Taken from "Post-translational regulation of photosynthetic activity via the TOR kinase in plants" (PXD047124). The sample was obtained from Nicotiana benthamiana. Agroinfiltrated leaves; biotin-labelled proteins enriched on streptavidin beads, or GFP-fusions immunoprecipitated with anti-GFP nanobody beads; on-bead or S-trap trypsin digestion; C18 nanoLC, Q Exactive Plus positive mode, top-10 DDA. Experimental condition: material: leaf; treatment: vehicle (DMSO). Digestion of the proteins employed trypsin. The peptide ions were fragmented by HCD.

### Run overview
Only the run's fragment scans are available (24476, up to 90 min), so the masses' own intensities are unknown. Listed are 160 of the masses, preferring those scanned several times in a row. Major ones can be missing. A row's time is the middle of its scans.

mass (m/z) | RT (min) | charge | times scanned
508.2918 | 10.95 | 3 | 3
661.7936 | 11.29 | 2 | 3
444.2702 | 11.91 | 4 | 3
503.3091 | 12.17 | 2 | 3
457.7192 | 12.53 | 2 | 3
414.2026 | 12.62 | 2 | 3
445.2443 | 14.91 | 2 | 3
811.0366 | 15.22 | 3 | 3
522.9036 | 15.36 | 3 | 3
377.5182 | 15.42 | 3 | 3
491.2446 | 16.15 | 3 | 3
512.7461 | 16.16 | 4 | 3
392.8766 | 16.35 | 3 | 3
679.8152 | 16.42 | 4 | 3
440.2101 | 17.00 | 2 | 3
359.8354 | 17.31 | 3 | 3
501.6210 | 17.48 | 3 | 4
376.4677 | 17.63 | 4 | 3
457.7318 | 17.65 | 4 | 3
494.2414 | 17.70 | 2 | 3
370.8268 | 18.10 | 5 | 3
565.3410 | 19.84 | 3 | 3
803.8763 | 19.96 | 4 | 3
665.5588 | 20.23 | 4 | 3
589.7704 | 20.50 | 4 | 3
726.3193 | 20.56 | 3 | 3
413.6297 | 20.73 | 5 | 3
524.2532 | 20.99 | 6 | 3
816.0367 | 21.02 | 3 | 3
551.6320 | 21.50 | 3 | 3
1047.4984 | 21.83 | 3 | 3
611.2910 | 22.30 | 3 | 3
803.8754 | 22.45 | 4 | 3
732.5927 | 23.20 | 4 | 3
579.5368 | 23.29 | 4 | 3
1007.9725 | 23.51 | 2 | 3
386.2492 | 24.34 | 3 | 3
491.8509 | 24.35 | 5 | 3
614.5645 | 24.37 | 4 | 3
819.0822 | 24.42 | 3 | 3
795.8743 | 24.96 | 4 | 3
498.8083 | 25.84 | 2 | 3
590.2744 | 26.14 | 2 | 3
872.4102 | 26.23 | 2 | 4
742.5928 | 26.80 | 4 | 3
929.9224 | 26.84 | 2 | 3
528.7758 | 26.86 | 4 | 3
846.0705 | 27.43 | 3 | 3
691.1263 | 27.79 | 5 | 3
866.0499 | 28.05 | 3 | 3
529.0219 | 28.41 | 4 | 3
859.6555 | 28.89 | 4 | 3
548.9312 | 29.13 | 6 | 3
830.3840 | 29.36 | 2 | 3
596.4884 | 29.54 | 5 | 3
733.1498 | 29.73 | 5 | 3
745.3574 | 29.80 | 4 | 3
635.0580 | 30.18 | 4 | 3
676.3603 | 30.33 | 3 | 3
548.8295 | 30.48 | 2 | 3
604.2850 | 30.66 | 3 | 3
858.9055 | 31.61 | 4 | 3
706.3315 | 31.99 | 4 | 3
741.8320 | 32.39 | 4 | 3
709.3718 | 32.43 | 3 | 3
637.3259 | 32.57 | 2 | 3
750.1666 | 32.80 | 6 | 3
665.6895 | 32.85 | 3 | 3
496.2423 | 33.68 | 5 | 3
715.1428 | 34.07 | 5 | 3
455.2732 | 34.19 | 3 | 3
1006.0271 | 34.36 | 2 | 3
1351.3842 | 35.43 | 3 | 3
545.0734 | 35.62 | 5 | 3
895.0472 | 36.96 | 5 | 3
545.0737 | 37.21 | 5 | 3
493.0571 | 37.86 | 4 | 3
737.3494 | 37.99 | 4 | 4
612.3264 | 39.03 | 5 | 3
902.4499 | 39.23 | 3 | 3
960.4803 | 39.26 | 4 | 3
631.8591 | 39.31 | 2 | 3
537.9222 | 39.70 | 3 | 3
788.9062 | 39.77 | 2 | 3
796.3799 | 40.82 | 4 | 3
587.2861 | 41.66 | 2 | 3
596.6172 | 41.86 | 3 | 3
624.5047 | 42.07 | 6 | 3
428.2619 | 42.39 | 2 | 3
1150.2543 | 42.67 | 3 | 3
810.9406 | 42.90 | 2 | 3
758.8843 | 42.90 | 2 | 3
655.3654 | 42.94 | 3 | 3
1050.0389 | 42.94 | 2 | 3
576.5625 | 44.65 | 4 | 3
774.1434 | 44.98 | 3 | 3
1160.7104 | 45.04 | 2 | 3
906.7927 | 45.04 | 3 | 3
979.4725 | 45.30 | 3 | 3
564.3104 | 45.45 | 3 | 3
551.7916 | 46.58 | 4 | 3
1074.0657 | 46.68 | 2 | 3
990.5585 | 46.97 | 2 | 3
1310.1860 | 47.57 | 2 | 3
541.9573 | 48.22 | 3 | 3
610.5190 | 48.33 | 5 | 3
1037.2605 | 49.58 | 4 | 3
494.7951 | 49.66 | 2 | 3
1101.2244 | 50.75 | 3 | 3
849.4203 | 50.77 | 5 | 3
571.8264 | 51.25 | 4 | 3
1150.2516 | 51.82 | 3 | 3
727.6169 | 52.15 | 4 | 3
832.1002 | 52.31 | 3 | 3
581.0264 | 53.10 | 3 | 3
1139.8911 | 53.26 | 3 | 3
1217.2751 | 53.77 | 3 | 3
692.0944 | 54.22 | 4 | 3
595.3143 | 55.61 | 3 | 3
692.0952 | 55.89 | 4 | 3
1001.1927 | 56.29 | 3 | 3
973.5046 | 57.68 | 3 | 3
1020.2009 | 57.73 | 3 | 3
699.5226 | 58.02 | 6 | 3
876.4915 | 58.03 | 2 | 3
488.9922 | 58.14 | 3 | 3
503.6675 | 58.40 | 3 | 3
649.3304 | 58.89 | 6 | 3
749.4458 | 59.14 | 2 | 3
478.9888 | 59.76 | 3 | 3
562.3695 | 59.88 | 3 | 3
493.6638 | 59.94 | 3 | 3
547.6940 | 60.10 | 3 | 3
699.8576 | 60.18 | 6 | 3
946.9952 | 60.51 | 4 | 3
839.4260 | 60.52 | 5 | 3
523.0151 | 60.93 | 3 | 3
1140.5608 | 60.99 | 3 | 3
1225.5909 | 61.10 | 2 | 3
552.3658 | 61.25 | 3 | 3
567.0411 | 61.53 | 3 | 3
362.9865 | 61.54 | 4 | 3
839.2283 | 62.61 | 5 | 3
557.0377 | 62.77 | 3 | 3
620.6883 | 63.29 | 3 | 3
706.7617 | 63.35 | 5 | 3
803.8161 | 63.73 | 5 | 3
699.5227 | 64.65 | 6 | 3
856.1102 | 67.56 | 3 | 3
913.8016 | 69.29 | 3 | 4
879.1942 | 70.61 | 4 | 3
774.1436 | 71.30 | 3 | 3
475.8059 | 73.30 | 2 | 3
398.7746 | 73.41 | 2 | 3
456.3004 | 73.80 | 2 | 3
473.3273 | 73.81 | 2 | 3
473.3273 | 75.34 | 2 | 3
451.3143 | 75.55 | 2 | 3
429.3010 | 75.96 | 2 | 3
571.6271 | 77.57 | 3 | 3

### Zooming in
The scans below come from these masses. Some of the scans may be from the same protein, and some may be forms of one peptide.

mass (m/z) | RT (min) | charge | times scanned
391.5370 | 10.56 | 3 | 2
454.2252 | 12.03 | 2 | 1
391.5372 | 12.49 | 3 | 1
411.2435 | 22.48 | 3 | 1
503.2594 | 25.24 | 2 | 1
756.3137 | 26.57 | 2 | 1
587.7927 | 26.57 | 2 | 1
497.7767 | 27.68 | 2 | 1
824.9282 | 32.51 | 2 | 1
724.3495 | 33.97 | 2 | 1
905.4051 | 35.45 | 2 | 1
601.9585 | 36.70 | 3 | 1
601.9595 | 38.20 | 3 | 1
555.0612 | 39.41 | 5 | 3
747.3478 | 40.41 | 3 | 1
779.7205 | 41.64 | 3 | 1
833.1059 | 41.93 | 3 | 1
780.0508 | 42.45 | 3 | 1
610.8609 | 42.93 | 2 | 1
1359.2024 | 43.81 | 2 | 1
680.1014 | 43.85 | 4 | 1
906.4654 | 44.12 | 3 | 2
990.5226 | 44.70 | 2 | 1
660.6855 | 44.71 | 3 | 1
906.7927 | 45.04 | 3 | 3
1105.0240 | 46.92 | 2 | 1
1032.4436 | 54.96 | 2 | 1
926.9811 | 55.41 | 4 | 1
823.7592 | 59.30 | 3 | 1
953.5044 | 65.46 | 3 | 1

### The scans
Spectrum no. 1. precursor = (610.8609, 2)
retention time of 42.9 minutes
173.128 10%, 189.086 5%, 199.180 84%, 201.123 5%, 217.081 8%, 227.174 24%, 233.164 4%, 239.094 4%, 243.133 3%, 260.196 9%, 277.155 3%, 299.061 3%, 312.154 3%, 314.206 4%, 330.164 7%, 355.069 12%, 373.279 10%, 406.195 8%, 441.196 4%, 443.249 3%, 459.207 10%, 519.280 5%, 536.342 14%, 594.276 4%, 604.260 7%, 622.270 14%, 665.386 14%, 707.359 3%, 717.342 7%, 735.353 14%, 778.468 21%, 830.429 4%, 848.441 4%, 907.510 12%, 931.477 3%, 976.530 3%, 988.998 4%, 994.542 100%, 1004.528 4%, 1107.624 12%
Likeliest peptide: LLSEIEYLLK
Estimated probability: 99%
Not ruled out: none in contention
Source protein: Ribulose bisphosphate carboxylase small subunit, chloroplastic (rbcS, A0A0S4IJL0, Nicotiana benthamiana)
Annotated peaks: internal-LS-CO 173.128, internal-SE-CO 189.086, a_2 199.180, internal-LS 201.123, internal-SE 217.081, b_2 227.174, internal-EI 243.133, y_2 260.196, internal-YL 277.155, internal-LSE-H2O 312.154, b_3 314.206, internal-LSE 330.164, y_3 373.279, internal-IEY 406.195, b_4 443.249, internal-SEIE 459.207, internal-IEYL 519.280, y_4 536.342, y_5 665.386, y_6 778.468, b_7-H2O 830.429, b_7 848.441, y_7 907.510, y_8-H2O 976.530, y_8 994.542, y_9 1107.624

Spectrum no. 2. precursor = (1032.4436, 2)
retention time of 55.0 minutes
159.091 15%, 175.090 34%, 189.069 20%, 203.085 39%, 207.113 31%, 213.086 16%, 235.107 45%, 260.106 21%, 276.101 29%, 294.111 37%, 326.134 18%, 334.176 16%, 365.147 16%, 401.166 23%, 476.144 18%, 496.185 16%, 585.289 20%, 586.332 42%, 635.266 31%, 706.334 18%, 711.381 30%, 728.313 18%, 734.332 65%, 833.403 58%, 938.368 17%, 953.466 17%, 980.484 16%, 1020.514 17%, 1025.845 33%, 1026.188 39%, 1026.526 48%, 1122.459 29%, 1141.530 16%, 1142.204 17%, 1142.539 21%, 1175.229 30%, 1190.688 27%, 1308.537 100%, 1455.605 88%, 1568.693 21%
Likeliest peptide: AYVGEDVVC[Carbamidomethyl]EGEFLMAMGS
Estimated probability: 99%
Not ruled out: none in contention
Source protein: 3-hydroxyacyl-[acyl-carrier-protein] dehydratase (LOC104211388, A0A1U7VA73, Nicotiana sylvestris)
Annotated peaks: internal-MA-CO 175.090, internal-MG 189.069, internal-MA 203.085, a_2 207.113, b_2 235.107, internal-VC[Carbamidomethyl] 260.106, y_3-H2O 276.101, y_3 294.111, b_3 334.176, y_4 365.147, internal-VGED 401.166, internal-C[Carbamidomethyl]EGE 476.144, y_5 496.185, b_6 635.266, a_7 706.334, b_7 734.332, b_8 833.403, b_10 1122.459, b_12 1308.537, b_13 1455.605, b_14 1568.693

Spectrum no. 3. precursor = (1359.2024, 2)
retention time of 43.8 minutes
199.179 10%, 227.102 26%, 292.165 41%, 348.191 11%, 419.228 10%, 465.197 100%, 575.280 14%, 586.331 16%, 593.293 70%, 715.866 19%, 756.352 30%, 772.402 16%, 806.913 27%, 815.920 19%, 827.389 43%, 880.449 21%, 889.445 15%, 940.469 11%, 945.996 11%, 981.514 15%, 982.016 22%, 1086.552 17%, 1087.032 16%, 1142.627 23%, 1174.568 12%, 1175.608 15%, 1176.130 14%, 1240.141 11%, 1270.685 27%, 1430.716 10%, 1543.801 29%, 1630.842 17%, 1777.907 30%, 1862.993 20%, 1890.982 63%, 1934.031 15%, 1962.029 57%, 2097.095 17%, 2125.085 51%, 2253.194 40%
Likeliest peptide: IIGFDNVRQVQC[Carbamidomethyl]ISFIAYKPEGY
Estimated probability: 90%
Not ruled out: none in contention
Source protein: Ribulose bisphosphate carboxylase small subunit, chloroplastic (rbcS, A0A0S4IJL0, Nicotiana benthamiana) (or a close relative)
Annotated peaks: a_2 199.179, internal-PE 227.102, internal-YK 292.165, internal-ISF 348.191, internal-SFIA 419.228, y_4 465.197, y_5-H2O 575.280, y_5 593.293, b_12²⁺ 715.866, y_6 756.352, b_13²⁺ 772.402, b_14-H2O²⁺ 806.913, b_14²⁺ 815.920, y_7 827.389, b_15-H2O²⁺ 880.449, b_15²⁺ 889.445, y_8 940.469, b_16²⁺ 945.996, b_17²⁺ 981.514, b_17²⁺ M+1 982.016, y_18²⁺ 1086.552, b_10 1142.627, y_10 1174.568, b_20²⁺ 1175.608, b_21²⁺ 1240.141, b_11 1270.685, b_12 1430.716, b_13 1543.801, b_14 1630.842, b_15 1777.907, a_16 1862.993, b_16 1890.982, a_17 1934.031, b_17 1962.029, a_18 2097.095, b_18 2125.085, b_19 2253.194

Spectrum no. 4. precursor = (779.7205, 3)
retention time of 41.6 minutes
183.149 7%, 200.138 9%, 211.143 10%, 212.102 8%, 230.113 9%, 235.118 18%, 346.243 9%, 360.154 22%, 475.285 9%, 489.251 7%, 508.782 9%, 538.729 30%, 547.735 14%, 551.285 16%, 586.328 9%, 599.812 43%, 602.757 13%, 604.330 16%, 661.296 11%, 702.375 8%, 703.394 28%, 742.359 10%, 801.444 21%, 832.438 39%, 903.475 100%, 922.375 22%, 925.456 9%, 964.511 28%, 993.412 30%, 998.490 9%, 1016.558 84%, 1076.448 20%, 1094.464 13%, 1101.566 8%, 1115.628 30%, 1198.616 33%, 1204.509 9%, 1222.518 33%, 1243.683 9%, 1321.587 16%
Likeliest peptide: LPMFGC[Carbamidomethyl]TDATQVLAEVEEAKK
Estimated probability: 95%
Not ruled out: none in contention
Source protein: Ribulose bisphosphate carboxylase small subunit, chloroplastic (rbcS, A0A0S4IJL0, Nicotiana benthamiana) (or a close relative)
Annotated peaks: a_2 183.149, internal-AK 200.138, b_2 211.143, internal-TQ-H2O 212.102, internal-TQ 230.113, y_3 346.243, y_4 475.285, b_4 489.251, y_9²⁺ 508.782, y_5 604.330, y_6 703.394, y_7 832.438, y_8 903.475, b_8 922.375, b_9 993.412, y_18²⁺ 998.490, y_9 1016.558, b_10-H2O 1076.448, b_10 1094.464, y_10 1115.628, b_11-H2O 1204.509, b_11 1222.518, y_11 1243.683, b_12 1321.587

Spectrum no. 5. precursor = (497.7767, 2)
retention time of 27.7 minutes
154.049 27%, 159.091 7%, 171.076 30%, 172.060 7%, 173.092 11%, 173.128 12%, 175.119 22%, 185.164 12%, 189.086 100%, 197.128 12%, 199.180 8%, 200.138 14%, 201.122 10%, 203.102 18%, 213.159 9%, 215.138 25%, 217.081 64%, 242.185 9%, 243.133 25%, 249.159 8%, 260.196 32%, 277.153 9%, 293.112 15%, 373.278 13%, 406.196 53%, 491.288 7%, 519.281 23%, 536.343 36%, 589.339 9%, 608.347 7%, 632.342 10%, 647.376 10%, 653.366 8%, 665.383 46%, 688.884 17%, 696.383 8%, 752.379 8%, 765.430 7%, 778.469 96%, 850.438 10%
Relative to scan 1, this peptide measures about 226.17 Da lighter. Shared peaks include scan 1's y_2, y_3, y_4, y_5 and y_6. Moved by the same mass: scan 1's b_4 to 217.081 (b_2 here).
Likeliest peptide: SEIEYLLK
Estimated probability: 99%
Not ruled out: none in contention
Source protein: Ribulose bisphosphate carboxylase small subunit, chloroplastic (rbcS, A0A0S4IJL0, Nicotiana benthamiana)
Annotated peaks: a_2 189.086, internal-EI-CO 215.138, b_2 217.081, y_2-H2O 242.185, internal-EI 243.133, internal-YL-CO 249.159, y_2 260.196, internal-YL 277.153, internal-EY 293.112, y_3 373.278, internal-IEY 406.196, internal-IEYL 519.281, y_4 536.343, y_5-H2O 647.376, y_5 665.383, y_6 778.469

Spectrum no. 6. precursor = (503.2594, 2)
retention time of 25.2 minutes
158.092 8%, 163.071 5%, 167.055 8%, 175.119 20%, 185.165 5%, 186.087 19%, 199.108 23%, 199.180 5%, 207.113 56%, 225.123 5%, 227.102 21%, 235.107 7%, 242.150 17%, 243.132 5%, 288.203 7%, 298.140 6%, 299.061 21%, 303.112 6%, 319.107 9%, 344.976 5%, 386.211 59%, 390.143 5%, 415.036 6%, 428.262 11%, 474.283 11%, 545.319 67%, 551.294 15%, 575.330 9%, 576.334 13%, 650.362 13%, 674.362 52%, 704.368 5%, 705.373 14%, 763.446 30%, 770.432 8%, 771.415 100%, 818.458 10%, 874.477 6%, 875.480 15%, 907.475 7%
Likeliest peptide: AYPEAWIR
Estimated probability: 99%
Not ruled out: none in contention
Source protein: Ribulose bisphosphate carboxylase small subunit, chloroplastic (rbcS, A0A0S4IJL0, Nicotiana benthamiana) (or a close relative)
Annotated peaks: y_1-NH3 158.092, y_1 175.119, internal-PE-CO 199.108, a_2 207.113, internal-PE 227.102, b_2 235.107, y_2 288.203, internal-PEA 298.140, y_6²⁺ 386.211, y_3 474.283, y_4 545.319, y_5 674.362, y_6 771.415

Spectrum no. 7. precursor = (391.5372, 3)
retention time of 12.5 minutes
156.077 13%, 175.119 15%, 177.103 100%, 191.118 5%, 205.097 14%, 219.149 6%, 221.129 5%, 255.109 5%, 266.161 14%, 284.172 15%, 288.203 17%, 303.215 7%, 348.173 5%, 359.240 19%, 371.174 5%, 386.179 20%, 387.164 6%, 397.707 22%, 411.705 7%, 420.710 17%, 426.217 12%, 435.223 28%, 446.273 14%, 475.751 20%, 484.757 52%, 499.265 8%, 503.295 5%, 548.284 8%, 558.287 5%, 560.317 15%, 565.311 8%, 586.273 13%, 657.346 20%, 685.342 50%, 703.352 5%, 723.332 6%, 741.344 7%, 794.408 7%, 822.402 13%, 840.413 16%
Likeliest peptide: GFVYREHHK
Estimated probability: 99%
Not ruled out: none in contention
Source protein: Ribulose bisphosphate carboxylase small subunit, chloroplastic (rbcS, A0A0S4IJL0, Nicotiana benthamiana)
Annotated peaks: a_2 177.103, b_2 205.097, y_2-H2O 266.161, y_2 284.172, y_6-H2O²⁺ 426.217, y_6²⁺ 435.223, y_7-H2O²⁺ 475.751, y_7²⁺ 484.757, internal-VYRE 548.284, y_8²⁺ 558.287, internal-YREH 586.273

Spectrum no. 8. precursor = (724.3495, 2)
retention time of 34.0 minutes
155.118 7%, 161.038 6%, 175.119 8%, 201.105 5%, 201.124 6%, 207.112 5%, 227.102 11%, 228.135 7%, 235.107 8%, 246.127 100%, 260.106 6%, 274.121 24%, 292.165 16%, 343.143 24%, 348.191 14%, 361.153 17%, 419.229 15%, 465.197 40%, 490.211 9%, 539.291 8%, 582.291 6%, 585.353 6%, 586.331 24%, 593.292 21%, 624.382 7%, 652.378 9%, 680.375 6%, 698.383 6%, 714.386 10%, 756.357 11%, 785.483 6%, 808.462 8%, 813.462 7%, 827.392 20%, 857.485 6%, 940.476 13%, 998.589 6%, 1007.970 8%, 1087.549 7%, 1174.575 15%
Relative to scan 3, this peptide measures about 1269.71 Da lighter. The peaks in common include that scan's y_4, y_5, y_6, y_7, y_8 and y_10.
Likeliest peptide: C[Carbamidomethyl]ISFIAYKPEGY
Estimated probability: 99%
Not ruled out: none in contention
Source protein: Ribulose bisphosphate carboxylase small subunit, chloroplastic (rbcS, A0A0S4IJL0, Nicotiana benthamiana) (or a close relative)
Annotated peaks: internal-IS 201.124, internal-SF-CO 207.112, internal-PE 227.102, internal-SF 235.107, a_2 246.127, b_2 274.121, internal-YK 292.165, b_3-H2O 343.143, internal-ISF 348.191, b_3 361.153, internal-SFIA 419.229, y_4 465.197, b_4-H2O 490.211, y_5 593.292, y_6 756.357, y_7 827.392, y_8 940.476, y_9 1087.549, y_10 1174.575

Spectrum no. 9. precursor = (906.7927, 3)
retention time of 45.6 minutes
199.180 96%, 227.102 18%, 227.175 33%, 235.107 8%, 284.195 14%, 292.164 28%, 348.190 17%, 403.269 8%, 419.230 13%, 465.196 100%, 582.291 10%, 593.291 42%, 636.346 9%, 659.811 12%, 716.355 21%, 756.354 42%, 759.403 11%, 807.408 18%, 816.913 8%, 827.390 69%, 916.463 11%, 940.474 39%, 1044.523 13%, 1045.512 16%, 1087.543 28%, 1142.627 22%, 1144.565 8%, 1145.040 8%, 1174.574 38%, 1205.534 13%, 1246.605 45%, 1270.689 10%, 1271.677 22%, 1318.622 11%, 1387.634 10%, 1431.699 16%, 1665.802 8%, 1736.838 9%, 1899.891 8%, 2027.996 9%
Against scan 3, the neutral mass is about 0.97 Da heavier. Recurring here: that scan's b_10, y_4, y_5, y_6, y_7, y_8 and y_10. Shifted by that mass, divided by the ion's charge: that scan's b_11 to 1271.677, b_12 to 1431.699, b_12²⁺ to 716.355.
Likeliest peptide: IIGFDNVRQVQ[Deamidated]C[Carbamidomethyl]ISFIAYKPEGY
Estimated probability: 98%
Not ruled out: none in contention
Source protein: Ribulose bisphosphate carboxylase small subunit, chloroplastic (rbcS, A0A0S4IJL0, Nicotiana benthamiana) (or a close relative)
Annotated peaks: a_2 199.180, internal-PE 227.102, b_2 227.175, internal-SF 235.107, b_3 284.195, internal-YK 292.164, internal-ISF 348.190, internal-SFIA 419.230, y_4 465.196, y_5 593.291, b_12²⁺ 716.355, y_6 756.354, b_7 759.403, b_14-H2O²⁺ 807.408, y_7 827.390, y_8 940.474, y_9 1087.543, b_10 1142.627, y_10 1174.574, y_21²⁺ 1246.605, b_11 1271.677, b_12 1431.699

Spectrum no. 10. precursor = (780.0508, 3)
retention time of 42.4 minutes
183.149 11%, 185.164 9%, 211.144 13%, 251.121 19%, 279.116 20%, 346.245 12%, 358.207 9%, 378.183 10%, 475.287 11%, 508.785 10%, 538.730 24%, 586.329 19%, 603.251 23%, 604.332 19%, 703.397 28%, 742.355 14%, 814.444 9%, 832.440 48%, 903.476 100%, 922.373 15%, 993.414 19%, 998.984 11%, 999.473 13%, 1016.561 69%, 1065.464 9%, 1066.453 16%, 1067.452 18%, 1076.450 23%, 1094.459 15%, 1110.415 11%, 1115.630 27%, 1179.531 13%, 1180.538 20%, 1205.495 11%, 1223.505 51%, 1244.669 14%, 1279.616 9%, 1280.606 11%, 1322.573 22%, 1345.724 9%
Against scan 4, the neutral mass is about 0.99 Da heavier. Recurring here: that scan's y_4, y_5, y_6, y_7, y_8, y_9, y_9²⁺ and y_10. Shifted by that mass, divided by the ion's charge: scan 4's b_11 to 1223.505, b_12 to 1322.573, y_11 to 1244.669, y_18²⁺ to 998.984.
Likeliest peptide: LPMFGC[Carbamidomethyl]TDATQ[Deamidated]VLAEVEEAKK
Estimated probability: 98%
Not ruled out: none in contention
Source protein: Ribulose bisphosphate carboxylase small subunit, chloroplastic (rbcS, A0A0S4IJL0, Nicotiana benthamiana) (or a close relative)
Annotated peaks: a_2 183.149, b_2 211.144, internal-MF-CO 251.121, internal-MF 279.116, y_3 346.245, y_4 475.287, y_9²⁺ 508.785, y_5 604.332, y_6 703.397, y_20³⁺ 742.355, y_7 832.440, y_8 903.476, b_8 922.373, b_9 993.414, y_18²⁺ 998.984, y_9 1016.561, b_10-H2O 1076.450, b_10 1094.459, y_10 1115.630, b_11-H2O 1205.495, b_11 1223.505, y_11 1244.669, b_12 1322.573, y_12 1345.724

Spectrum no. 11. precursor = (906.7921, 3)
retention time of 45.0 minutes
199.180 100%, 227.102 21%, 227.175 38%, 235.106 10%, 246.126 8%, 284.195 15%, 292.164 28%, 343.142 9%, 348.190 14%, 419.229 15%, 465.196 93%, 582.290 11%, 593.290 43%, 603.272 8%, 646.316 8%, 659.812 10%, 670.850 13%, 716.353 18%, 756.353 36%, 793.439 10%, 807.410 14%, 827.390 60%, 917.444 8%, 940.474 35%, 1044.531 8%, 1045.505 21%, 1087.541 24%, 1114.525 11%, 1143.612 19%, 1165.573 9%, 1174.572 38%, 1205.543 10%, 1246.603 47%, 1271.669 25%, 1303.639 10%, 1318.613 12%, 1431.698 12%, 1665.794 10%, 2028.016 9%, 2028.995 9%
The same precursor as scan 9. A modification may sit on another residue here, which would move the fragments between the two sites. Shared peaks include that scan's y_4, y_5, y_6, y_7, y_8, y_9, y_10 and y_21²⁺.
Likeliest peptide: IIGFDNVRQ[Deamidated]VQC[Carbamidomethyl]ISFIAYKPEGY
Estimated probability: 70%
Not ruled out: IIGFDN[Deamidated]VRQVQC[Carbamidomethyl]ISFIAYKPEGY (25%)
Source protein: Ribulose bisphosphate carboxylase small subunit, chloroplastic (rbcS, A0A0S4IJL0, Nicotiana benthamiana) (or a close relative)
Annotated peaks, taking the likeliest candidate: a_2 199.180, internal-PE 227.102, b_2 227.175, internal-SF 235.106, b_3 284.195, internal-YK 292.164, internal-ISF 348.190, internal-SFIA 419.229, y_4 465.196, y_5 593.290, b_12²⁺ 716.353, y_6 756.353, b_14-H2O²⁺ 807.410, y_7 827.390, y_8 940.474, y_9 1087.541, b_10 1143.612, y_10 1174.572, y_21²⁺ 1246.603, b_11 1271.669, b_12 1431.698

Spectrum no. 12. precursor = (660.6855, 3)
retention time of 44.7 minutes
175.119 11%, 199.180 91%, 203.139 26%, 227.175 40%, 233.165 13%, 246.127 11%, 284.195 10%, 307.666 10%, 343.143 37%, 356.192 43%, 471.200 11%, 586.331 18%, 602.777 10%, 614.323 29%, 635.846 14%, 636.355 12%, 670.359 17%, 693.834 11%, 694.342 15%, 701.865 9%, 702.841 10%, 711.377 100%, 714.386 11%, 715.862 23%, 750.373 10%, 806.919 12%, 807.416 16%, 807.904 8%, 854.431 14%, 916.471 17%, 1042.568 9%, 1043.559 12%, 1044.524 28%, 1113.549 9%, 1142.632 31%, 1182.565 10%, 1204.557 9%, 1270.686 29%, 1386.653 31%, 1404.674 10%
Against scan 3, this peptide measures about 737.36 Da lighter. The peaks in common include scan 3's b_10, b_11 and b_12²⁺.
Likeliest peptide: IIGFDNVRQVQC[Carbamidomethyl]ISFIA
Estimated probability: 90%
Not ruled out: none in contention
Source protein: Ribulose bisphosphate carboxylase small subunit, chloroplastic (rbcS, A0A0S4IJL0, Nicotiana benthamiana) (or a close relative)
Annotated peaks: a_2 199.180, y_2 203.139, b_2 227.175, b_3 284.195, internal-QVQ 356.192, b_11²⁺ 635.846, b_12²⁺ 715.862, b_14-H2O²⁺ 806.919, b_14-H2O²⁺ M+1 807.416, b_9 1043.559, b_10 1142.632, b_11 1270.686

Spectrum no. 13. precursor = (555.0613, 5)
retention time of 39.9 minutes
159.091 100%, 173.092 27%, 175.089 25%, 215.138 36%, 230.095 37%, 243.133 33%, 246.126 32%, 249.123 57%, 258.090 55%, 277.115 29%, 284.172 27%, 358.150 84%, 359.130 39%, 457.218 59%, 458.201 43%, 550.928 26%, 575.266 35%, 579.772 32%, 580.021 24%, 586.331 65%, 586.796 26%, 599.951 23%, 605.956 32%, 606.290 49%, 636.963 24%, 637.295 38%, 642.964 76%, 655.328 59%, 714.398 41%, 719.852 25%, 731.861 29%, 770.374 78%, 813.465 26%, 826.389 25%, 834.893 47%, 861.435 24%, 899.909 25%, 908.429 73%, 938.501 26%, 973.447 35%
Likeliest peptide: NGWVPC[Carbamidomethyl]LEFETEHGFVYREHHK
Estimated probability: 90%
Not ruled out: none in contention
Source protein: Ribulose bisphosphate carboxylase small subunit, chloroplastic (rbcS, A0A0S4IJL0, Nicotiana benthamiana)
Annotated peaks: imm. W 159.091, internal-LE-CO 215.138, internal-PC[Carbamidomethyl]-CO 230.095, internal-LE 243.133, internal-EF-CO 249.123, internal-PC[Carbamidomethyl] 258.090, internal-EF 277.115, y_2 284.172, b_3 358.150, b_4 457.218, y_9²⁺ 586.796, y_14³⁺ 605.956, y_14³⁺ M+1 606.290, y_10²⁺ 655.328, y_11²⁺ 719.852, y_12²⁺ 770.374, y_13-NH3²⁺ 826.389, y_13²⁺ 834.893, y_14-NH3²⁺ 899.909, y_14²⁺ 908.429

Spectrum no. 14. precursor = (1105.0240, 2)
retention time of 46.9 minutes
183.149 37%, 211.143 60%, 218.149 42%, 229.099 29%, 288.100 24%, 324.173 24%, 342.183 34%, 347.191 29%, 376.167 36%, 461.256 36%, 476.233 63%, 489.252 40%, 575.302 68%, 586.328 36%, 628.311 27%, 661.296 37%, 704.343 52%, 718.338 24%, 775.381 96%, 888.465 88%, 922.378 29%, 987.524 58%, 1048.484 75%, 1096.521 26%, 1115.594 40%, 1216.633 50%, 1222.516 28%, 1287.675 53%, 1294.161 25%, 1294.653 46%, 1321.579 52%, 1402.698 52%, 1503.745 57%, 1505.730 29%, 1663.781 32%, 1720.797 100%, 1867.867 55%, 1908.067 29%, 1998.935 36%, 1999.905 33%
Against scan 4, the neutral mass is about 128.11 Da lighter. Shared peaks include scan 4's b_2, b_4, b_8, b_11 and b_12. Moved by the same mass: scan 4's y_5 to 476.233 (y_4 here), y_6 to 575.302 (y_5 here), y_7 to 704.343 (y_6 here), y_8 to 775.381 (y_7 here), y_9 to 888.465 (y_8 here).
Likeliest peptide: LPMFGC[Carbamidomethyl]TDATQVLAEVEEAK
Estimated probability: 90%
Not ruled out: none in contention
Source protein: Ribulose bisphosphate carboxylase small subunit, chloroplastic (rbcS, A0A0S4IJL0, Nicotiana benthamiana) (or a close relative)
Annotated peaks: a_2 183.149, b_2 211.143, y_2 218.149, internal-PM 229.099, b_3-H2O 324.173, b_3 342.183, y_3 347.191, internal-PMF 376.167, a_4 461.256, y_4 476.233, b_4 489.252, y_5 575.302, y_6 704.343, y_7 775.381, y_8 888.465, b_8 922.378, y_9 987.524, y_19²⁺ 1048.484, precursor-NH3²⁺ 1096.521, y_10 1115.594, y_11 1216.633, b_11 1222.516, y_12 1287.675, b_12 1321.579, y_13 1402.698, y_14 1503.745, y_15 1663.781, y_16 1720.797, y_17 1867.867

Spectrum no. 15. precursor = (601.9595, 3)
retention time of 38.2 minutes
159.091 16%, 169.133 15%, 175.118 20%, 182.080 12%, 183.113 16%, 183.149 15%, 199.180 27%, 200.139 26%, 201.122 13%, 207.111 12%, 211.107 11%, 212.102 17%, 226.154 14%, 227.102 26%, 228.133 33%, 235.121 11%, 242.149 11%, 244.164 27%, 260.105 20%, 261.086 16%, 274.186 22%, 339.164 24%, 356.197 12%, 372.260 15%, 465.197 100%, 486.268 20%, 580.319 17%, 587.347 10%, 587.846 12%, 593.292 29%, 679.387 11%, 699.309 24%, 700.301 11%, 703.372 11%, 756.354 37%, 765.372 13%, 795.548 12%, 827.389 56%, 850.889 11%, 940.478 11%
Against scan 9, this peptide measures about 914.50 Da lighter. Recurring here: scan 9's y_4, y_5, y_6, y_7 and y_8. Shifted by that mass: scan 9's b_10 to 228.133 (b_2 here).
Likeliest peptide: QVQ[Deamidated]C[Carbamidomethyl]ISFIAYKPEGY
Estimated probability: 60%
Not ruled out: QVQC[Carbamidomethyl]ISFIAYKPEGY isolated at M+1 (10%); Q[Deamidated]VQC[Carbamidomethyl]ISFIAYKPEGY (10%)
Source protein: Ribulose bisphosphate carboxylase small subunit, chloroplastic (rbcS, A0A0S4IJL0, Nicotiana benthamiana) (or a close relative), if the peptide is right
Annotated peaks, taking the likeliest candidate: y_1 182.080, internal-IS-H2O 183.113, a_2 200.139, internal-IS 201.122, b_2-NH3 211.107, internal-KP 226.154, internal-PE 227.102, b_2 228.133, b_3-H2O 339.164, y_4 465.197, y_5 593.292, b_6-H2O 699.309, b_6-NH3 700.301, y_6 756.354, y_7 827.389, y_8 940.478

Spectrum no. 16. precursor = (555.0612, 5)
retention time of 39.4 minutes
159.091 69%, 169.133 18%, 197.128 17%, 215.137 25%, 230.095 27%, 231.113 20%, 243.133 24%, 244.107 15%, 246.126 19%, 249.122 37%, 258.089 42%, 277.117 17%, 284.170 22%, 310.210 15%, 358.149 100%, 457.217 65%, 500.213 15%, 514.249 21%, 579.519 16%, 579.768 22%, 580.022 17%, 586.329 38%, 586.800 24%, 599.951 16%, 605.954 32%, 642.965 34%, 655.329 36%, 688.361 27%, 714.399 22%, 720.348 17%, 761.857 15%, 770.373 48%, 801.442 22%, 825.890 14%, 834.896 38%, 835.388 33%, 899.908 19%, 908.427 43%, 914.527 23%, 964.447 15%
The same precursor as scan 13. Recurring here: scan 13's b_4, y_2, y_9²⁺, y_10²⁺, y_12²⁺, y_13²⁺, y_14²⁺ and y_14³⁺.
Likeliest peptide: NGWVPC[Carbamidomethyl]LEFETEHGFVYREHHK
Estimated probability: 90%
Not ruled out: none in contention
Source protein: Ribulose bisphosphate carboxylase small subunit, chloroplastic (rbcS, A0A0S4IJL0, Nicotiana benthamiana)
Annotated peaks: imm. W 159.091, internal-VP-CO 169.133, internal-VP 197.128, internal-LE-CO 215.137, internal-PC[Carbamidomethyl]-CO 230.095, internal-LE 243.133, internal-GW 244.107, internal-EF-CO 249.122, internal-PC[Carbamidomethyl] 258.089, internal-EF 277.117, y_2 284.170, b_3 358.149, b_4 457.217, internal-PC[Carbamidomethyl]LE 500.213, y_9²⁺ 586.800, y_14³⁺ 605.954, y_10²⁺ 655.329, y_5-H2O 688.361, y_12-NH3²⁺ 761.857, y_12²⁺ 770.373, y_13-H2O²⁺ 825.890, y_13²⁺ 834.896, y_14-NH3²⁺ 899.908, y_14²⁺ 908.427

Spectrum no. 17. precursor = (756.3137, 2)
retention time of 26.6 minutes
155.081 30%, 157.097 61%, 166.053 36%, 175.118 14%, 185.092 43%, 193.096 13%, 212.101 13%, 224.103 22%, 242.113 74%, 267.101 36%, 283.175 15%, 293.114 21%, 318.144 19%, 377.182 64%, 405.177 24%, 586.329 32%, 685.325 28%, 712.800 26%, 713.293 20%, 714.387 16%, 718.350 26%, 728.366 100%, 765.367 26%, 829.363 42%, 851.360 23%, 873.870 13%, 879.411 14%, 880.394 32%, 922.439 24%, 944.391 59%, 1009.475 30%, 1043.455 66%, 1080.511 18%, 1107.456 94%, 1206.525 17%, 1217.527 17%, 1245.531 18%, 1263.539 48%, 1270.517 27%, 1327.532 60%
Likeliest peptide: SPGYYDGRYWTM[Oxidation]
Estimated probability: 99%
Not ruled out: none in contention
Source protein: Ribulose bisphosphate carboxylase small subunit, chloroplastic (rbcS, A0A0S4IJL0, Nicotiana benthamiana) (or a close relative)
Annotated peaks: internal-PG 155.081, a_2 157.097, y_1 166.053, b_2 185.092, b_3-H2O 224.103, b_3 242.113, y_2 267.101, internal-PGY 318.144, a_4 377.182, b_4 405.177, y_11²⁺ 712.800, y_6-CH4SO 765.367, y_6 829.363, y_7-CH4SO 880.394, y_7 944.391, y_8-CH4SO 1043.455, y_8 1107.456, y_9-CH4SO 1206.525, a_10 1217.527, b_10 1245.531, y_10-CH4SO 1263.539, y_9 1270.517, y_10 1327.532

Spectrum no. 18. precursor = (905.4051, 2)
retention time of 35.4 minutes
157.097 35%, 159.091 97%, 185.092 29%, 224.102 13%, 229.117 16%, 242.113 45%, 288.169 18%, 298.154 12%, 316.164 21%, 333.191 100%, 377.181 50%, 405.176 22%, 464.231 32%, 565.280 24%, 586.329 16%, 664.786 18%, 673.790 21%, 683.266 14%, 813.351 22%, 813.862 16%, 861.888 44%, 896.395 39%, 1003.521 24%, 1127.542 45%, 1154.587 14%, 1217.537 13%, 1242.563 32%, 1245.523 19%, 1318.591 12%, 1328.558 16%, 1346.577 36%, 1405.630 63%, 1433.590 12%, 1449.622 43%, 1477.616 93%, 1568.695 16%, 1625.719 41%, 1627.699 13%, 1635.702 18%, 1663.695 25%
Compared with scan 17, the neutral mass is about 298.18 Da heavier. Shared peaks include scan 17's b_2, b_3, b_4 and b_10. Shifted by that mass: scan 17's y_1 to 464.231 (y_3 here), y_2 to 565.280 (y_4 here), y_6 to 1127.542 (y_8 here), y_7 to 1242.563 (y_9 here), y_8 to 1405.630 (y_10 here).
Likeliest peptide: SPGYYDGRYWTMWK
Estimated probability: 99%
Not ruled out: none in contention
Source protein: Ribulose bisphosphate carboxylase small subunit, chloroplastic (rbcS, A0A0S4IJL0, Nicotiana benthamiana) (or a close relative)
Annotated peaks: a_2 157.097, imm. W 159.091, b_2 185.092, b_3-H2O 224.102, b_3 242.113, y_2-NH3 316.164, y_2 333.191, a_4 377.181, b_4 405.176, y_3 464.231, y_4 565.280, b_11-H2O²⁺ 664.786, b_11²⁺ 673.790, b_6 683.266, y_13²⁺ 861.888, b_8 896.395, y_8 1127.542, a_10 1217.537, y_9 1242.563, b_10 1245.523, b_11-H2O 1328.558, b_11 1346.577, y_10 1405.630, a_12 1449.622, b_12 1477.616, y_11 1568.695, y_12 1625.719, a_13 1635.702, b_13 1663.695

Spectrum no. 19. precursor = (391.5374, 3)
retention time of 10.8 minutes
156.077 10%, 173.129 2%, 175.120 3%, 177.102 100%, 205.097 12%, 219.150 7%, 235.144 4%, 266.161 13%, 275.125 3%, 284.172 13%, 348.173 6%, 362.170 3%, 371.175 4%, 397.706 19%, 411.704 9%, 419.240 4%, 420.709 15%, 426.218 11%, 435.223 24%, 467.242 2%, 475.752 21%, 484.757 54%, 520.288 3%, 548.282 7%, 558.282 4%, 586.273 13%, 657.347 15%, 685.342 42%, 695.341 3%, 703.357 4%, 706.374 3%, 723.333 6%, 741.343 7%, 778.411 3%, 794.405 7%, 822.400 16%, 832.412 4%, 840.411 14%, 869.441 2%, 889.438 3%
The same precursor as scan 7, but 2 min earlier. Shared peaks include scan 7's b_2, y_2, y_6²⁺ and y_7²⁺.
Likeliest peptide: GFVYREHHK
Estimated probability: 99%
Not ruled out: none in contention
Source protein: Ribulose bisphosphate carboxylase small subunit, chloroplastic (rbcS, A0A0S4IJL0, Nicotiana benthamiana)
Annotated peaks: a_2 177.102, b_2 205.097, y_2-H2O 266.161, internal-HH 275.125, y_2 284.172, internal-VYR 419.240, y_6-H2O²⁺ 426.218, y_6²⁺ 435.223, y_7-H2O²⁺ 475.752, y_7²⁺ 484.757, internal-VYRE 548.282, internal-YREH 586.273, y_5 706.374, y_6 869.441, b_7 889.438

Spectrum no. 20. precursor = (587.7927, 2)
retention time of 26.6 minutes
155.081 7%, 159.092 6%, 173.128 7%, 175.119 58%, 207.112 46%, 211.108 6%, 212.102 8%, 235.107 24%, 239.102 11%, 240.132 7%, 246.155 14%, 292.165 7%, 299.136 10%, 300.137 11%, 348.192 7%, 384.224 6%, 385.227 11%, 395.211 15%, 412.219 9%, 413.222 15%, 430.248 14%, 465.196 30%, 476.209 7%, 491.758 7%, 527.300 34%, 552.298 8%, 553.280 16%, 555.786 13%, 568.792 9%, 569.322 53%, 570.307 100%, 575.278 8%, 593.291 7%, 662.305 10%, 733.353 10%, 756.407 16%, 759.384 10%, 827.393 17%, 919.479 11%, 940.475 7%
Compared with scan 8, the neutral mass is about 273.11 Da lighter. Shared peaks include that scan's y_4, y_5, y_7 and y_8.
Likeliest peptide: SFIAYKPEGY
Estimated probability: 99%
Not ruled out: none in contention
Source protein: Ribulose bisphosphate carboxylase small subunit, chloroplastic (rbcS, A0A0S4IJL0, Nicotiana benthamiana) (or a close relative)
Annotated peaks: a_2 207.112, b_2 235.107, y_2 239.102, b_3 348.192, internal-KPEG 412.219, y_4 465.196, y_5-H2O 575.278, y_5 593.291, y_7 827.393, y_8 940.475

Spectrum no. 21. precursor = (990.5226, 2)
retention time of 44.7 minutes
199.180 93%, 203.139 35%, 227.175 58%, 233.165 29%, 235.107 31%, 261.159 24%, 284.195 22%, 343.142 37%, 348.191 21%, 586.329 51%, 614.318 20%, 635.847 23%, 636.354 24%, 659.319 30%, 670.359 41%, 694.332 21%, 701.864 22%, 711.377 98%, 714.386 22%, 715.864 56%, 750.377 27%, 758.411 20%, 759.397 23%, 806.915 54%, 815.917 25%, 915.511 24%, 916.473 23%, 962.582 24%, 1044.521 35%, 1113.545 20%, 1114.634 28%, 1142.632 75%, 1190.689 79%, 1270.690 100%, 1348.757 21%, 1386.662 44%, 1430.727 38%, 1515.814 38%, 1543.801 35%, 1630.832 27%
The same neutral mass as scan 12, in a different charge state and at about the same time. The peaks in common include that scan's b_2, b_3, b_10, b_11, b_11²⁺, b_12²⁺ and y_2.
Likeliest peptide: IIGFDNVRQVQC[Carbamidomethyl]ISFIA
Estimated probability: 99%
Not ruled out: none in contention
Source protein: Ribulose bisphosphate carboxylase small subunit, chloroplastic (rbcS, A0A0S4IJL0, Nicotiana benthamiana) (or a close relative)
Annotated peaks: a_2 199.180, y_2 203.139, b_2 227.175, internal-FI-CO 233.165, internal-SF 235.107, internal-FI 261.159, b_3 284.195, internal-ISF 348.191, b_11²⁺ 635.847, b_11²⁺ M+1 636.354, b_12²⁺ 715.864, b_7 759.397, b_14-H2O²⁺ 806.915, b_14²⁺ 815.917, b_8 915.511, a_10 1114.634, b_10 1142.632, b_11 1270.690, b_12 1430.727, a_13 1515.814, b_13 1543.801, b_14 1630.832

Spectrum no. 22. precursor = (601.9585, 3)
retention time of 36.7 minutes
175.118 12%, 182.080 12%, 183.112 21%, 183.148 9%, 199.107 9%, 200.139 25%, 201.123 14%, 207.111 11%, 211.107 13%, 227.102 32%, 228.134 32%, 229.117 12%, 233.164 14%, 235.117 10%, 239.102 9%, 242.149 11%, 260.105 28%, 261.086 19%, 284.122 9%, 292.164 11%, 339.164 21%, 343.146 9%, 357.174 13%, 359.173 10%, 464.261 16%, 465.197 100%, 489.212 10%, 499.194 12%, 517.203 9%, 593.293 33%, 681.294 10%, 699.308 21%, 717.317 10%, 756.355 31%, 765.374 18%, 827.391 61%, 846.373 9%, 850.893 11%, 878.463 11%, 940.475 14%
Relative to scan 9, this peptide measures about 914.50 Da lighter. The peaks in common include scan 9's y_4, y_5, y_6, y_7 and y_8. Shifted by that mass: scan 9's b_11 to 357.174 (b_3 here), b_12 to 517.203 (b_4 here).
Likeliest peptide: Q[Deamidated]VQC[Carbamidomethyl]ISFIAYKPEGY
Estimated probability: 95%
Not ruled out: none in contention
Source protein: Ribulose bisphosphate carboxylase small subunit, chloroplastic (rbcS, A0A0S4IJL0, Nicotiana benthamiana) (or a close relative)
Annotated peaks: y_1 182.080, internal-PE-CO 199.107, internal-VQ-CO 200.139, a_2 201.123, b_2-H2O 211.107, internal-PE 227.102, internal-VQ 228.134, b_2 229.117, y_2 239.102, internal-PEG 284.122, internal-YK 292.164, b_3-H2O 339.164, b_3 357.174, y_4 465.197, a_4 489.212, b_4-H2O 499.194, b_4 517.203, y_5 593.293, b_6-H2O 699.308, b_6 717.317, y_6 756.355, y_7 827.391, b_7-H2O 846.373, y_8 940.475

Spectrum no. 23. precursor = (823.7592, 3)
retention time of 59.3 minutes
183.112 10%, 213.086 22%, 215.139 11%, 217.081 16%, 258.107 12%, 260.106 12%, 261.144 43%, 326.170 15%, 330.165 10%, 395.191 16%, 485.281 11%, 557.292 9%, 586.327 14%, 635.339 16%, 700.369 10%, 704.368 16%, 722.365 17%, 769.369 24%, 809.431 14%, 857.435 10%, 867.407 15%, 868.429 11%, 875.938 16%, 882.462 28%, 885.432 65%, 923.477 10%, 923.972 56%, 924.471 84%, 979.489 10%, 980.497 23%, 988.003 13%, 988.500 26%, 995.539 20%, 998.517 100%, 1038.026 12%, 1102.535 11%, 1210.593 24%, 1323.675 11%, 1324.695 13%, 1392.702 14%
Likeliest peptide: KYETLSYLPDLSVEQLLSEIE
Estimated probability: 90%
Not ruled out: none in contention
Source protein: Ribulose bisphosphate carboxylase small subunit, chloroplastic (rbcS, A0A0S4IJL0, Nicotiana benthamiana)
Annotated peaks: internal-PD 213.086, internal-TL 215.139, internal-SE 217.081, internal-EQ 258.107, y_2 261.144, internal-LPD 326.170, internal-LSE 330.165, b_5 635.339, b_6 722.365, a_7 857.435, b_7 885.432, b_8-H2O 980.497, b_8 998.517, b_10 1210.593, b_11 1323.675, b_12-H2O 1392.702

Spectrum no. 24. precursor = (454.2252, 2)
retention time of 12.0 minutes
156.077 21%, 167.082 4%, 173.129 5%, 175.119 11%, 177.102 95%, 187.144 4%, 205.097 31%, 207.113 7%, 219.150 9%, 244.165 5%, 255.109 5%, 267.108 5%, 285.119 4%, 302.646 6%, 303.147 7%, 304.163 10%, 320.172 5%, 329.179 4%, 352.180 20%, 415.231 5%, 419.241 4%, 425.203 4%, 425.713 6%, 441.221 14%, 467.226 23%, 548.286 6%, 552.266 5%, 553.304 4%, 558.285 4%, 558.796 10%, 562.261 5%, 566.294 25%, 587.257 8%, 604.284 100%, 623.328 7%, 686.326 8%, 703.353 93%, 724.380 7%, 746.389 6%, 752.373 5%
Against scan 7, this peptide measures about 265.15 Da lighter. The peaks in common include that scan's b_2. Shifted by that mass, divided by the ion's charge: that scan's y_6²⁺ to 302.646 (y_4²⁺ here), y_7²⁺ to 352.180 (y_5²⁺ here), y_8²⁺ to 425.713 (y_6²⁺ here).
Likeliest peptide: GFVYREH
Estimated probability: 99%
Not ruled out: none in contention
Source protein: Ribulose bisphosphate carboxylase small subunit, chloroplastic (rbcS, A0A0S4IJL0, Nicotiana benthamiana)
Annotated peaks: y_1 156.077, a_2 177.102, b_2 205.097, y_2-H2O 267.108, y_2 285.119, y_4²⁺ 302.646, b_3 304.163, internal-YR 320.172, y_5²⁺ 352.180, internal-VYR 419.241, y_6²⁺ 425.713, y_3 441.221, b_4 467.226, internal-VYRE 548.286, y_4-NH3 587.257, y_4 604.284, b_5 623.328, y_5-NH3 686.326, y_5 703.353, a_6 724.380, b_6 752.373

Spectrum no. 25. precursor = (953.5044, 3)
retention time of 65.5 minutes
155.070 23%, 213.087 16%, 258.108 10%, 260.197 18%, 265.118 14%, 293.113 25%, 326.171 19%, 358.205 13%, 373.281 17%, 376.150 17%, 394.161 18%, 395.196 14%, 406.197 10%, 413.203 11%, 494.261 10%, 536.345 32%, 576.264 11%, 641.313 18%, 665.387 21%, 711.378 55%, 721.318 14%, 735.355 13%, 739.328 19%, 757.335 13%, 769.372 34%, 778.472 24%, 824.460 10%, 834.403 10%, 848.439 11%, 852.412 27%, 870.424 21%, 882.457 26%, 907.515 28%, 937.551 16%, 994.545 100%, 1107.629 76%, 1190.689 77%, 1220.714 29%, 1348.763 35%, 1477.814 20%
Relative to scan 1, the neutral mass is about 1637.78 Da heavier. Recurring here: scan 1's y_2, y_3, y_4, y_5, y_6, y_7, y_8 and y_9.
Likeliest peptide: YETLSYLPDLSVEQLLSEIEYLLK
Estimated probability: 99%
Not ruled out: none in contention
Source protein: Ribulose bisphosphate carboxylase small subunit, chloroplastic (rbcS, A0A0S4IJL0, Nicotiana benthamiana)
Annotated peaks: internal-PD 213.087, internal-EQ 258.108, y_2 260.197, a_2 265.118, b_2 293.113, internal-LPD 326.171, y_3 373.281, b_3-H2O 376.150, b_3 394.161, internal-IEY 406.197, internal-PDLS 413.203, y_4 536.345, b_5-H2O 576.264, internal-PDLSVE 641.313, y_5 665.387, b_6-H2O 739.328, b_6 757.335, y_6 778.472, b_7-H2O 852.412, b_7 870.424, y_7 907.515, y_8 994.545, y_9 1107.629, y_10 1220.714, y_11 1348.763, y_12 1477.814

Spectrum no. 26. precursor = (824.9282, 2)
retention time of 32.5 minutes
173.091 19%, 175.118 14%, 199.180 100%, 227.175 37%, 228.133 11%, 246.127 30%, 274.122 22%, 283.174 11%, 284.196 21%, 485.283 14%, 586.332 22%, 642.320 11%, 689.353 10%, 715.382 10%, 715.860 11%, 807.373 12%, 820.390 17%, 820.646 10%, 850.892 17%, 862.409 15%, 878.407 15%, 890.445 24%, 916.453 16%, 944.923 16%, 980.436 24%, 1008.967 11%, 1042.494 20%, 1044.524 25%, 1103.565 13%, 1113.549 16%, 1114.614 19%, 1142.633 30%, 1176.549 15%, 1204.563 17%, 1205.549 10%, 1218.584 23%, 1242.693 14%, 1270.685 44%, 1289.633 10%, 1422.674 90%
Against scan 21, the neutral mass is about 331.19 Da lighter. The peaks in common include that scan's b_2, b_3, b_10, b_11 and b_12²⁺.
Likeliest peptide: IIGFDNVRQVQC[Carbamidomethyl]IS
Estimated probability: 99%
Not ruled out: none in contention
Source protein: Ribulose bisphosphate carboxylase small subunit, chloroplastic (rbcS, A0A0S4IJL0, Nicotiana benthamiana) (or a close relative)
Annotated peaks: a_2 199.180, b_2 227.175, internal-QV 228.133, internal-C[Carbamidomethyl]I-CO 246.127, internal-C[Carbamidomethyl]I 274.122, b_3 284.196, b_6-H2O 642.320, b_12²⁺ 715.860, y_7 890.445, y_9 1103.565, b_10 1142.633, y_10 1218.584, a_11 1242.693, b_11 1270.685, y_12 1422.674

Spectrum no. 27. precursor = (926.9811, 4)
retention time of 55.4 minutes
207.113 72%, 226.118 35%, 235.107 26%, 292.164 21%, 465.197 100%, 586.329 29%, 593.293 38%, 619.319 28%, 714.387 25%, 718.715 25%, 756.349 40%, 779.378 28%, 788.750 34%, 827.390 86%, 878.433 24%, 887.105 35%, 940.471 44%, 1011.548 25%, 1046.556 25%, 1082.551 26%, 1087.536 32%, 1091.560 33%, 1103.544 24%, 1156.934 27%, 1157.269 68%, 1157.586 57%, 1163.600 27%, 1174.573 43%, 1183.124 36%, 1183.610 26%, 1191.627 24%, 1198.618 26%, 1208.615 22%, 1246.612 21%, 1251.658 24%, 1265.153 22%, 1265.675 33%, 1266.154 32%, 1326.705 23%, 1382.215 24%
Likeliest peptide: AYPQAWIRIIGFDNVRQVQC[Carbamidomethyl]ISFIAYKPEGY isolated at M+2
Estimated probability: 90%
Not ruled out: none in contention
Source protein: Ribulose bisphosphate carboxylase small subunit, chloroplastic (rbcS, A0A0S4IJL0, Nicotiana benthamiana) (or a close relative)
Annotated peaks: a_2 207.113, internal-PQ 226.118, b_2 235.107, internal-YK 292.164, y_4 465.197, y_5 593.293, y_6 756.349, y_13-H2O²⁺ 779.378, y_7 827.390, y_8 940.471, y_9 1087.536, y_29³⁺ 1156.934, y_29³⁺ M+1 1157.269, y_10 1174.573, b_20²⁺ 1208.615, b_21²⁺ 1265.153, b_23²⁺ 1382.215

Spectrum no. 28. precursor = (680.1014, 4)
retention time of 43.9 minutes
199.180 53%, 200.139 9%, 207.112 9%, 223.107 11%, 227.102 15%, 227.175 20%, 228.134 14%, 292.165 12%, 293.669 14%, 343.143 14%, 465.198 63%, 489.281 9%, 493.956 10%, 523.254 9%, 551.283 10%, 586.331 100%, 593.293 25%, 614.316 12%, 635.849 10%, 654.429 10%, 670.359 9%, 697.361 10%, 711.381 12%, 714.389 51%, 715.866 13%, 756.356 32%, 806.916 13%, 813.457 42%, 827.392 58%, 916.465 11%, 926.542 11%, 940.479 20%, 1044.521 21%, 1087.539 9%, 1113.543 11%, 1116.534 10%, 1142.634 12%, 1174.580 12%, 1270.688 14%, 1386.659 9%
The same neutral mass as scan 3, at another charge and at about the same time. The peaks in common include scan 3's b_11, b_12²⁺, y_4, y_5, y_6, y_7, y_8 and y_10.
Likeliest peptide: IIGFDNVRQVQC[Carbamidomethyl]ISFIAYKPEGY
Estimated probability: 99%
Not ruled out: none in contention
Source protein: Ribulose bisphosphate carboxylase small subunit, chloroplastic (rbcS, A0A0S4IJL0, Nicotiana benthamiana) (or a close relative)
Annotated peaks: a_2 199.180, internal-QV-CO 200.139, internal-PE 227.102, b_2 227.175, internal-QV 228.134, internal-YK 292.165, y_4 465.198, y_5 593.293, b_11²⁺ 635.849, b_12²⁺ 715.866, y_6 756.356, b_14-H2O²⁺ 806.916, y_7 827.392, y_8 940.479, y_9 1087.539, b_10 1142.634, y_10 1174.580, b_11 1270.688

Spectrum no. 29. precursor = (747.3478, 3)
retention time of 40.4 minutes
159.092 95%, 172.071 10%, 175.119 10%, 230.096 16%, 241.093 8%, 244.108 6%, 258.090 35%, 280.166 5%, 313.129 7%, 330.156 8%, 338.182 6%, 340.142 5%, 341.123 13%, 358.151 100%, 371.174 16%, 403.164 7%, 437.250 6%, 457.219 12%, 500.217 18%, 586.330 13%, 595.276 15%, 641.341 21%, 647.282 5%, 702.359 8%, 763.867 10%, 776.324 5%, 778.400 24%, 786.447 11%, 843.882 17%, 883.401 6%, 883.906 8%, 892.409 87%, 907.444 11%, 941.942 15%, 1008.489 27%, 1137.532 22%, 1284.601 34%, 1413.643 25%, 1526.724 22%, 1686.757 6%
Likeliest peptide: NGWVPC[Carbamidomethyl]LEFETEHGFVYR
Estimated probability: 99%
Not ruled out: none in contention
Source protein: Ribulose bisphosphate carboxylase small subunit, chloroplastic (rbcS, A0A0S4IJL0, Nicotiana benthamiana) (or a close relative)
Annotated peaks: imm. W 159.092, b_2 172.071, y_1 175.119, internal-PC[Carbamidomethyl]-CO 230.096, internal-GW 244.108, internal-PC[Carbamidomethyl] 258.090, a_3 330.156, y_2 338.182, b_3-H2O 340.142, b_3-NH3 341.123, b_3 358.151, internal-PC[Carbamidomethyl]L 371.174, internal-C[Carbamidomethyl]LE 403.164, y_3 437.250, b_4 457.219, internal-PC[Carbamidomethyl]LE 500.217, y_5 641.341, internal-PC[Carbamidomethyl]LEF 647.282, y_12²⁺ 763.867, internal-PC[Carbamidomethyl]LEFE 776.324, y_6 778.400, y_13²⁺ 843.882, y_14-H2O²⁺ 883.401, y_14-H2O²⁺ M+1 883.906, y_14²⁺ 892.409, y_7 907.444, y_15²⁺ 941.942, y_8 1008.489, y_9 1137.532, y_10 1284.601, y_11 1413.643, y_12 1526.724, y_13 1686.757

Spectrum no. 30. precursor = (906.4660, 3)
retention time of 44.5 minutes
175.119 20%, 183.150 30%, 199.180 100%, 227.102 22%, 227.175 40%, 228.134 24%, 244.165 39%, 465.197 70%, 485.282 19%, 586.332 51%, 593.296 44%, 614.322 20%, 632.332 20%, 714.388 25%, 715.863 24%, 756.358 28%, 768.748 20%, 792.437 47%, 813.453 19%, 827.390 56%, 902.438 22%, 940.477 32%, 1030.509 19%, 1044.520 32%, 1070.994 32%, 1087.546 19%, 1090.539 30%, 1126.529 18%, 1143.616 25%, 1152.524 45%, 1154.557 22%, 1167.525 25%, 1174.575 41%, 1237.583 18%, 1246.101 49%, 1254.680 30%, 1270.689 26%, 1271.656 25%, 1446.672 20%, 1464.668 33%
The same neutral mass as scan 28, at another charge. The peaks in common include scan 28's b_12²⁺, y_4, y_5, y_6, y_7, y_8, y_9 and y_10.
Likeliest peptide: IIGFDNVRQVQC[Carbamidomethyl]ISFIAYKPEGY
Estimated probability: 90%
Not ruled out: none in contention
Source protein: Ribulose bisphosphate carboxylase small subunit, chloroplastic (rbcS, A0A0S4IJL0, Nicotiana benthamiana) (or a close relative)
Annotated peaks: a_2 199.180, internal-PE 227.102, b_2 227.175, internal-QV 228.134, y_4 465.197, y_5 593.296, b_12²⁺ 715.863, y_6 756.358, y_7 827.390, y_8 940.477, y_9 1087.546, y_10 1174.575, y_21-NH3²⁺ 1237.583, y_21²⁺ 1246.101, b_11 1270.689

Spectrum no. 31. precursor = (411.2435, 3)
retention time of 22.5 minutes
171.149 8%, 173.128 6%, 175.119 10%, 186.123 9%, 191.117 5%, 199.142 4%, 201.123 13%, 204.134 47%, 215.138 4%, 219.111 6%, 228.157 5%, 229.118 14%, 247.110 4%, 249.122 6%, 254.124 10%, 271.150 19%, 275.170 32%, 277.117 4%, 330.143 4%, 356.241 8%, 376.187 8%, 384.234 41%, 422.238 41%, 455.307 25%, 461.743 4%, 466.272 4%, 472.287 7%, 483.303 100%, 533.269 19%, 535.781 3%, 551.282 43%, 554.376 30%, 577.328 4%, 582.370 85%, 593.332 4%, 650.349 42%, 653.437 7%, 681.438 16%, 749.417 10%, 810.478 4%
Likeliest peptide: NRLVVVEFAGK
Estimated probability: 99%
Not ruled out: none in contention
Source protein: Thioredoxin-like protein CDSP32, chloroplastic (LOC104220822, A0A1U7VUN9, Nicotiana sylvestris)
Annotated peaks: internal-VV-CO 171.149, y_2-H2O 186.123, internal-FA-CO 191.117, internal-VV 199.142, internal-VE-CO 201.123, y_2 204.134, internal-FA 219.111, internal-VE 229.118, internal-EF-CO 249.122, b_2-NH3 254.124, b_2 271.150, y_3 275.170, internal-EF 277.117, a_3 356.241, internal-VEF 376.187, b_3 384.234, y_4 422.238, a_4 455.307, b_4-NH3 466.272, y_9-H2O²⁺ 472.287, b_4 483.303, y_5-H2O 533.269, y_5 551.282, a_5 554.376, b_5 582.370, y_6 650.349, b_6 681.438, y_7 749.417, b_7 810.478

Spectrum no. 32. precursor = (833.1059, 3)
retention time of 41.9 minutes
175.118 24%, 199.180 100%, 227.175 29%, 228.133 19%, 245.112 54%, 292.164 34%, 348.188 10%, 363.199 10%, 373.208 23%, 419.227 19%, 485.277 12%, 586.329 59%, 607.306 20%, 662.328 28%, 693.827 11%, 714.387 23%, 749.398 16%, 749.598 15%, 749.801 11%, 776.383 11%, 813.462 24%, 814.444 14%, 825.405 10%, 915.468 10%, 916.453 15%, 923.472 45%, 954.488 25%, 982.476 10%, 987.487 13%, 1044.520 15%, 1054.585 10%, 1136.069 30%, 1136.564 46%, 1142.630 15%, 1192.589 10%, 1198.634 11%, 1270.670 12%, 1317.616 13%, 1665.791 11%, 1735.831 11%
Compared with scan 30, this peptide measures about 220.08 Da lighter. Recurring here: that scan's b_2 and b_11. Shifted by that mass, divided by the ion's charge: that scan's y_4 to 245.112 (y_2 here), y_5 to 373.208 (y_3 here), y_7 to 607.306 (y_5 here), y_10 to 954.488 (y_8 here), y_21²⁺ to 1136.069 (y_19²⁺ here).
Likeliest peptide: IIGFDNVRQVQC[Carbamidomethyl]ISFIAYKPE
Estimated probability: 90%
Not ruled out: none in contention
Source protein: Ribulose bisphosphate carboxylase small subunit, chloroplastic (rbcS, A0A0S4IJL0, Nicotiana benthamiana) (or a close relative)
Annotated peaks: a_2 199.180, b_2 227.175, y_2 245.112, internal-ISF 348.188, internal-AYK 363.199, y_3 373.208, internal-SFIA 419.227, y_5 607.306, y_8 954.488, y_19²⁺ 1136.069, y_19²⁺ M+1 1136.564, b_10 1142.630, y_20²⁺ 1192.589, b_11 1270.670

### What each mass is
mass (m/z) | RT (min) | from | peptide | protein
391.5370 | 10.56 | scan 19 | GFVYREHHK | rbcS
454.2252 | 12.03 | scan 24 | GFVYREH | rbcS
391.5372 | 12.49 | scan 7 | GFVYREHHK | rbcS
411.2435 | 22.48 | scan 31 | NRLVVVEFAGK | Thioredoxin-like protein CDSP32, chloroplastic (A0A1U7VUN9)
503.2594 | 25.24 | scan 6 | AYPEAWIR | rbcS (or a close relative)
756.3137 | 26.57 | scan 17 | SPGYYDGRYWTM[Oxidation] | rbcS (or a close relative)
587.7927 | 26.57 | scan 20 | SFIAYKPEGY | rbcS (or a close relative)
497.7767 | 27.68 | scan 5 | SEIEYLLK | rbcS
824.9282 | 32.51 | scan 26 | IIGFDNVRQVQC[Carbamidomethyl]IS | rbcS (or a close relative)
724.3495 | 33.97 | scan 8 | C[Carbamidomethyl]ISFIAYKPEGY | rbcS (or a close relative)
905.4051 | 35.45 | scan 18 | SPGYYDGRYWTMWK | rbcS (or a close relative)
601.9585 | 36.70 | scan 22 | Q[Deamidated]VQC[Carbamidomethyl]ISFIAYKPEGY | rbcS (or a close relative)
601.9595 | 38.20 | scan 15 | QVQ[Deamidated]C[Carbamidomethyl]ISFIAYKPEGY (uncertain) | rbcS (or a close relative), if the peptide is right
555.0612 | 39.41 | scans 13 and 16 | NGWVPC[Carbamidomethyl]LEFETEHGFVYREHHK | rbcS
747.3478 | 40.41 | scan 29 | NGWVPC[Carbamidomethyl]LEFETEHGFVYR | rbcS (or a close relative)
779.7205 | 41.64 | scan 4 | LPMFGC[Carbamidomethyl]TDATQVLAEVEEAKK | rbcS (or a close relative)
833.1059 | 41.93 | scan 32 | IIGFDNVRQVQC[Carbamidomethyl]ISFIAYKPE | rbcS (or a close relative)
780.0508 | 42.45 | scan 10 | LPMFGC[Carbamidomethyl]TDATQ[Deamidated]VLAEVEEAKK | rbcS (or a close relative)
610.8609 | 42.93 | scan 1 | LLSEIEYLLK | rbcS
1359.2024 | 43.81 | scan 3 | IIGFDNVRQVQC[Carbamidomethyl]ISFIAYKPEGY | rbcS (or a close relative)
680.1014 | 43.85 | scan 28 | IIGFDNVRQVQC[Carbamidomethyl]ISFIAYKPEGY | rbcS (or a close relative)
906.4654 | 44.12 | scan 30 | IIGFDNVRQVQC[Carbamidomethyl]ISFIAYKPEGY | rbcS (or a close relative)
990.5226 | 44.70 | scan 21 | IIGFDNVRQVQC[Carbamidomethyl]ISFIA | rbcS (or a close relative)
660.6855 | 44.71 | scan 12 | IIGFDNVRQVQC[Carbamidomethyl]ISFIA | rbcS (or a close relative)
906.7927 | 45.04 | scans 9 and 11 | IIGFDNVRQVQ[Deamidated]C[Carbamidomethyl]ISFIAYKPEGY | rbcS (or a close relative)
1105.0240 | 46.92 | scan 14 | LPMFGC[Carbamidomethyl]TDATQVLAEVEEAK | rbcS (or a close relative)
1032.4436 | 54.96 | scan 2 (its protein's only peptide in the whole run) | AYVGEDVVC[Carbamidomethyl]EGEFLMAMGS | 3-hydroxyacyl-[acyl-carrier-protein] dehydratase (A0A1U7VA73) (rests on one peptide)
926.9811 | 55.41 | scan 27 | AYPQAWIRIIGFDNVRQVQC[Carbamidomethyl]ISFIAYKPEGY isolated at M+2 | rbcS (or a close relative)
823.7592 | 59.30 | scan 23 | KYETLSYLPDLSVEQLLSEIE | rbcS
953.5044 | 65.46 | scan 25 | YETLSYLPDLSVEQLLSEIEYLLK | rbcS

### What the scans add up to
- Scans 1, 3, 4, 5, 6, 7, 8, 9, 10, 11, 12, 13, 14, 16, 17, 18, 19, 20, 21, 22, 23, 24, 25, 26, 27, 28, 29, 30 and 32: 21 peptides of Ribulose bisphosphate carboxylase small subunit, chloroplastic (rbcS, A0A0S4IJL0, Nicotiana benthamiana). These scans cover residues 68-180 of its 180 residues. 14 of the peptides could also come from a close relative. Scan 15 may belong here too.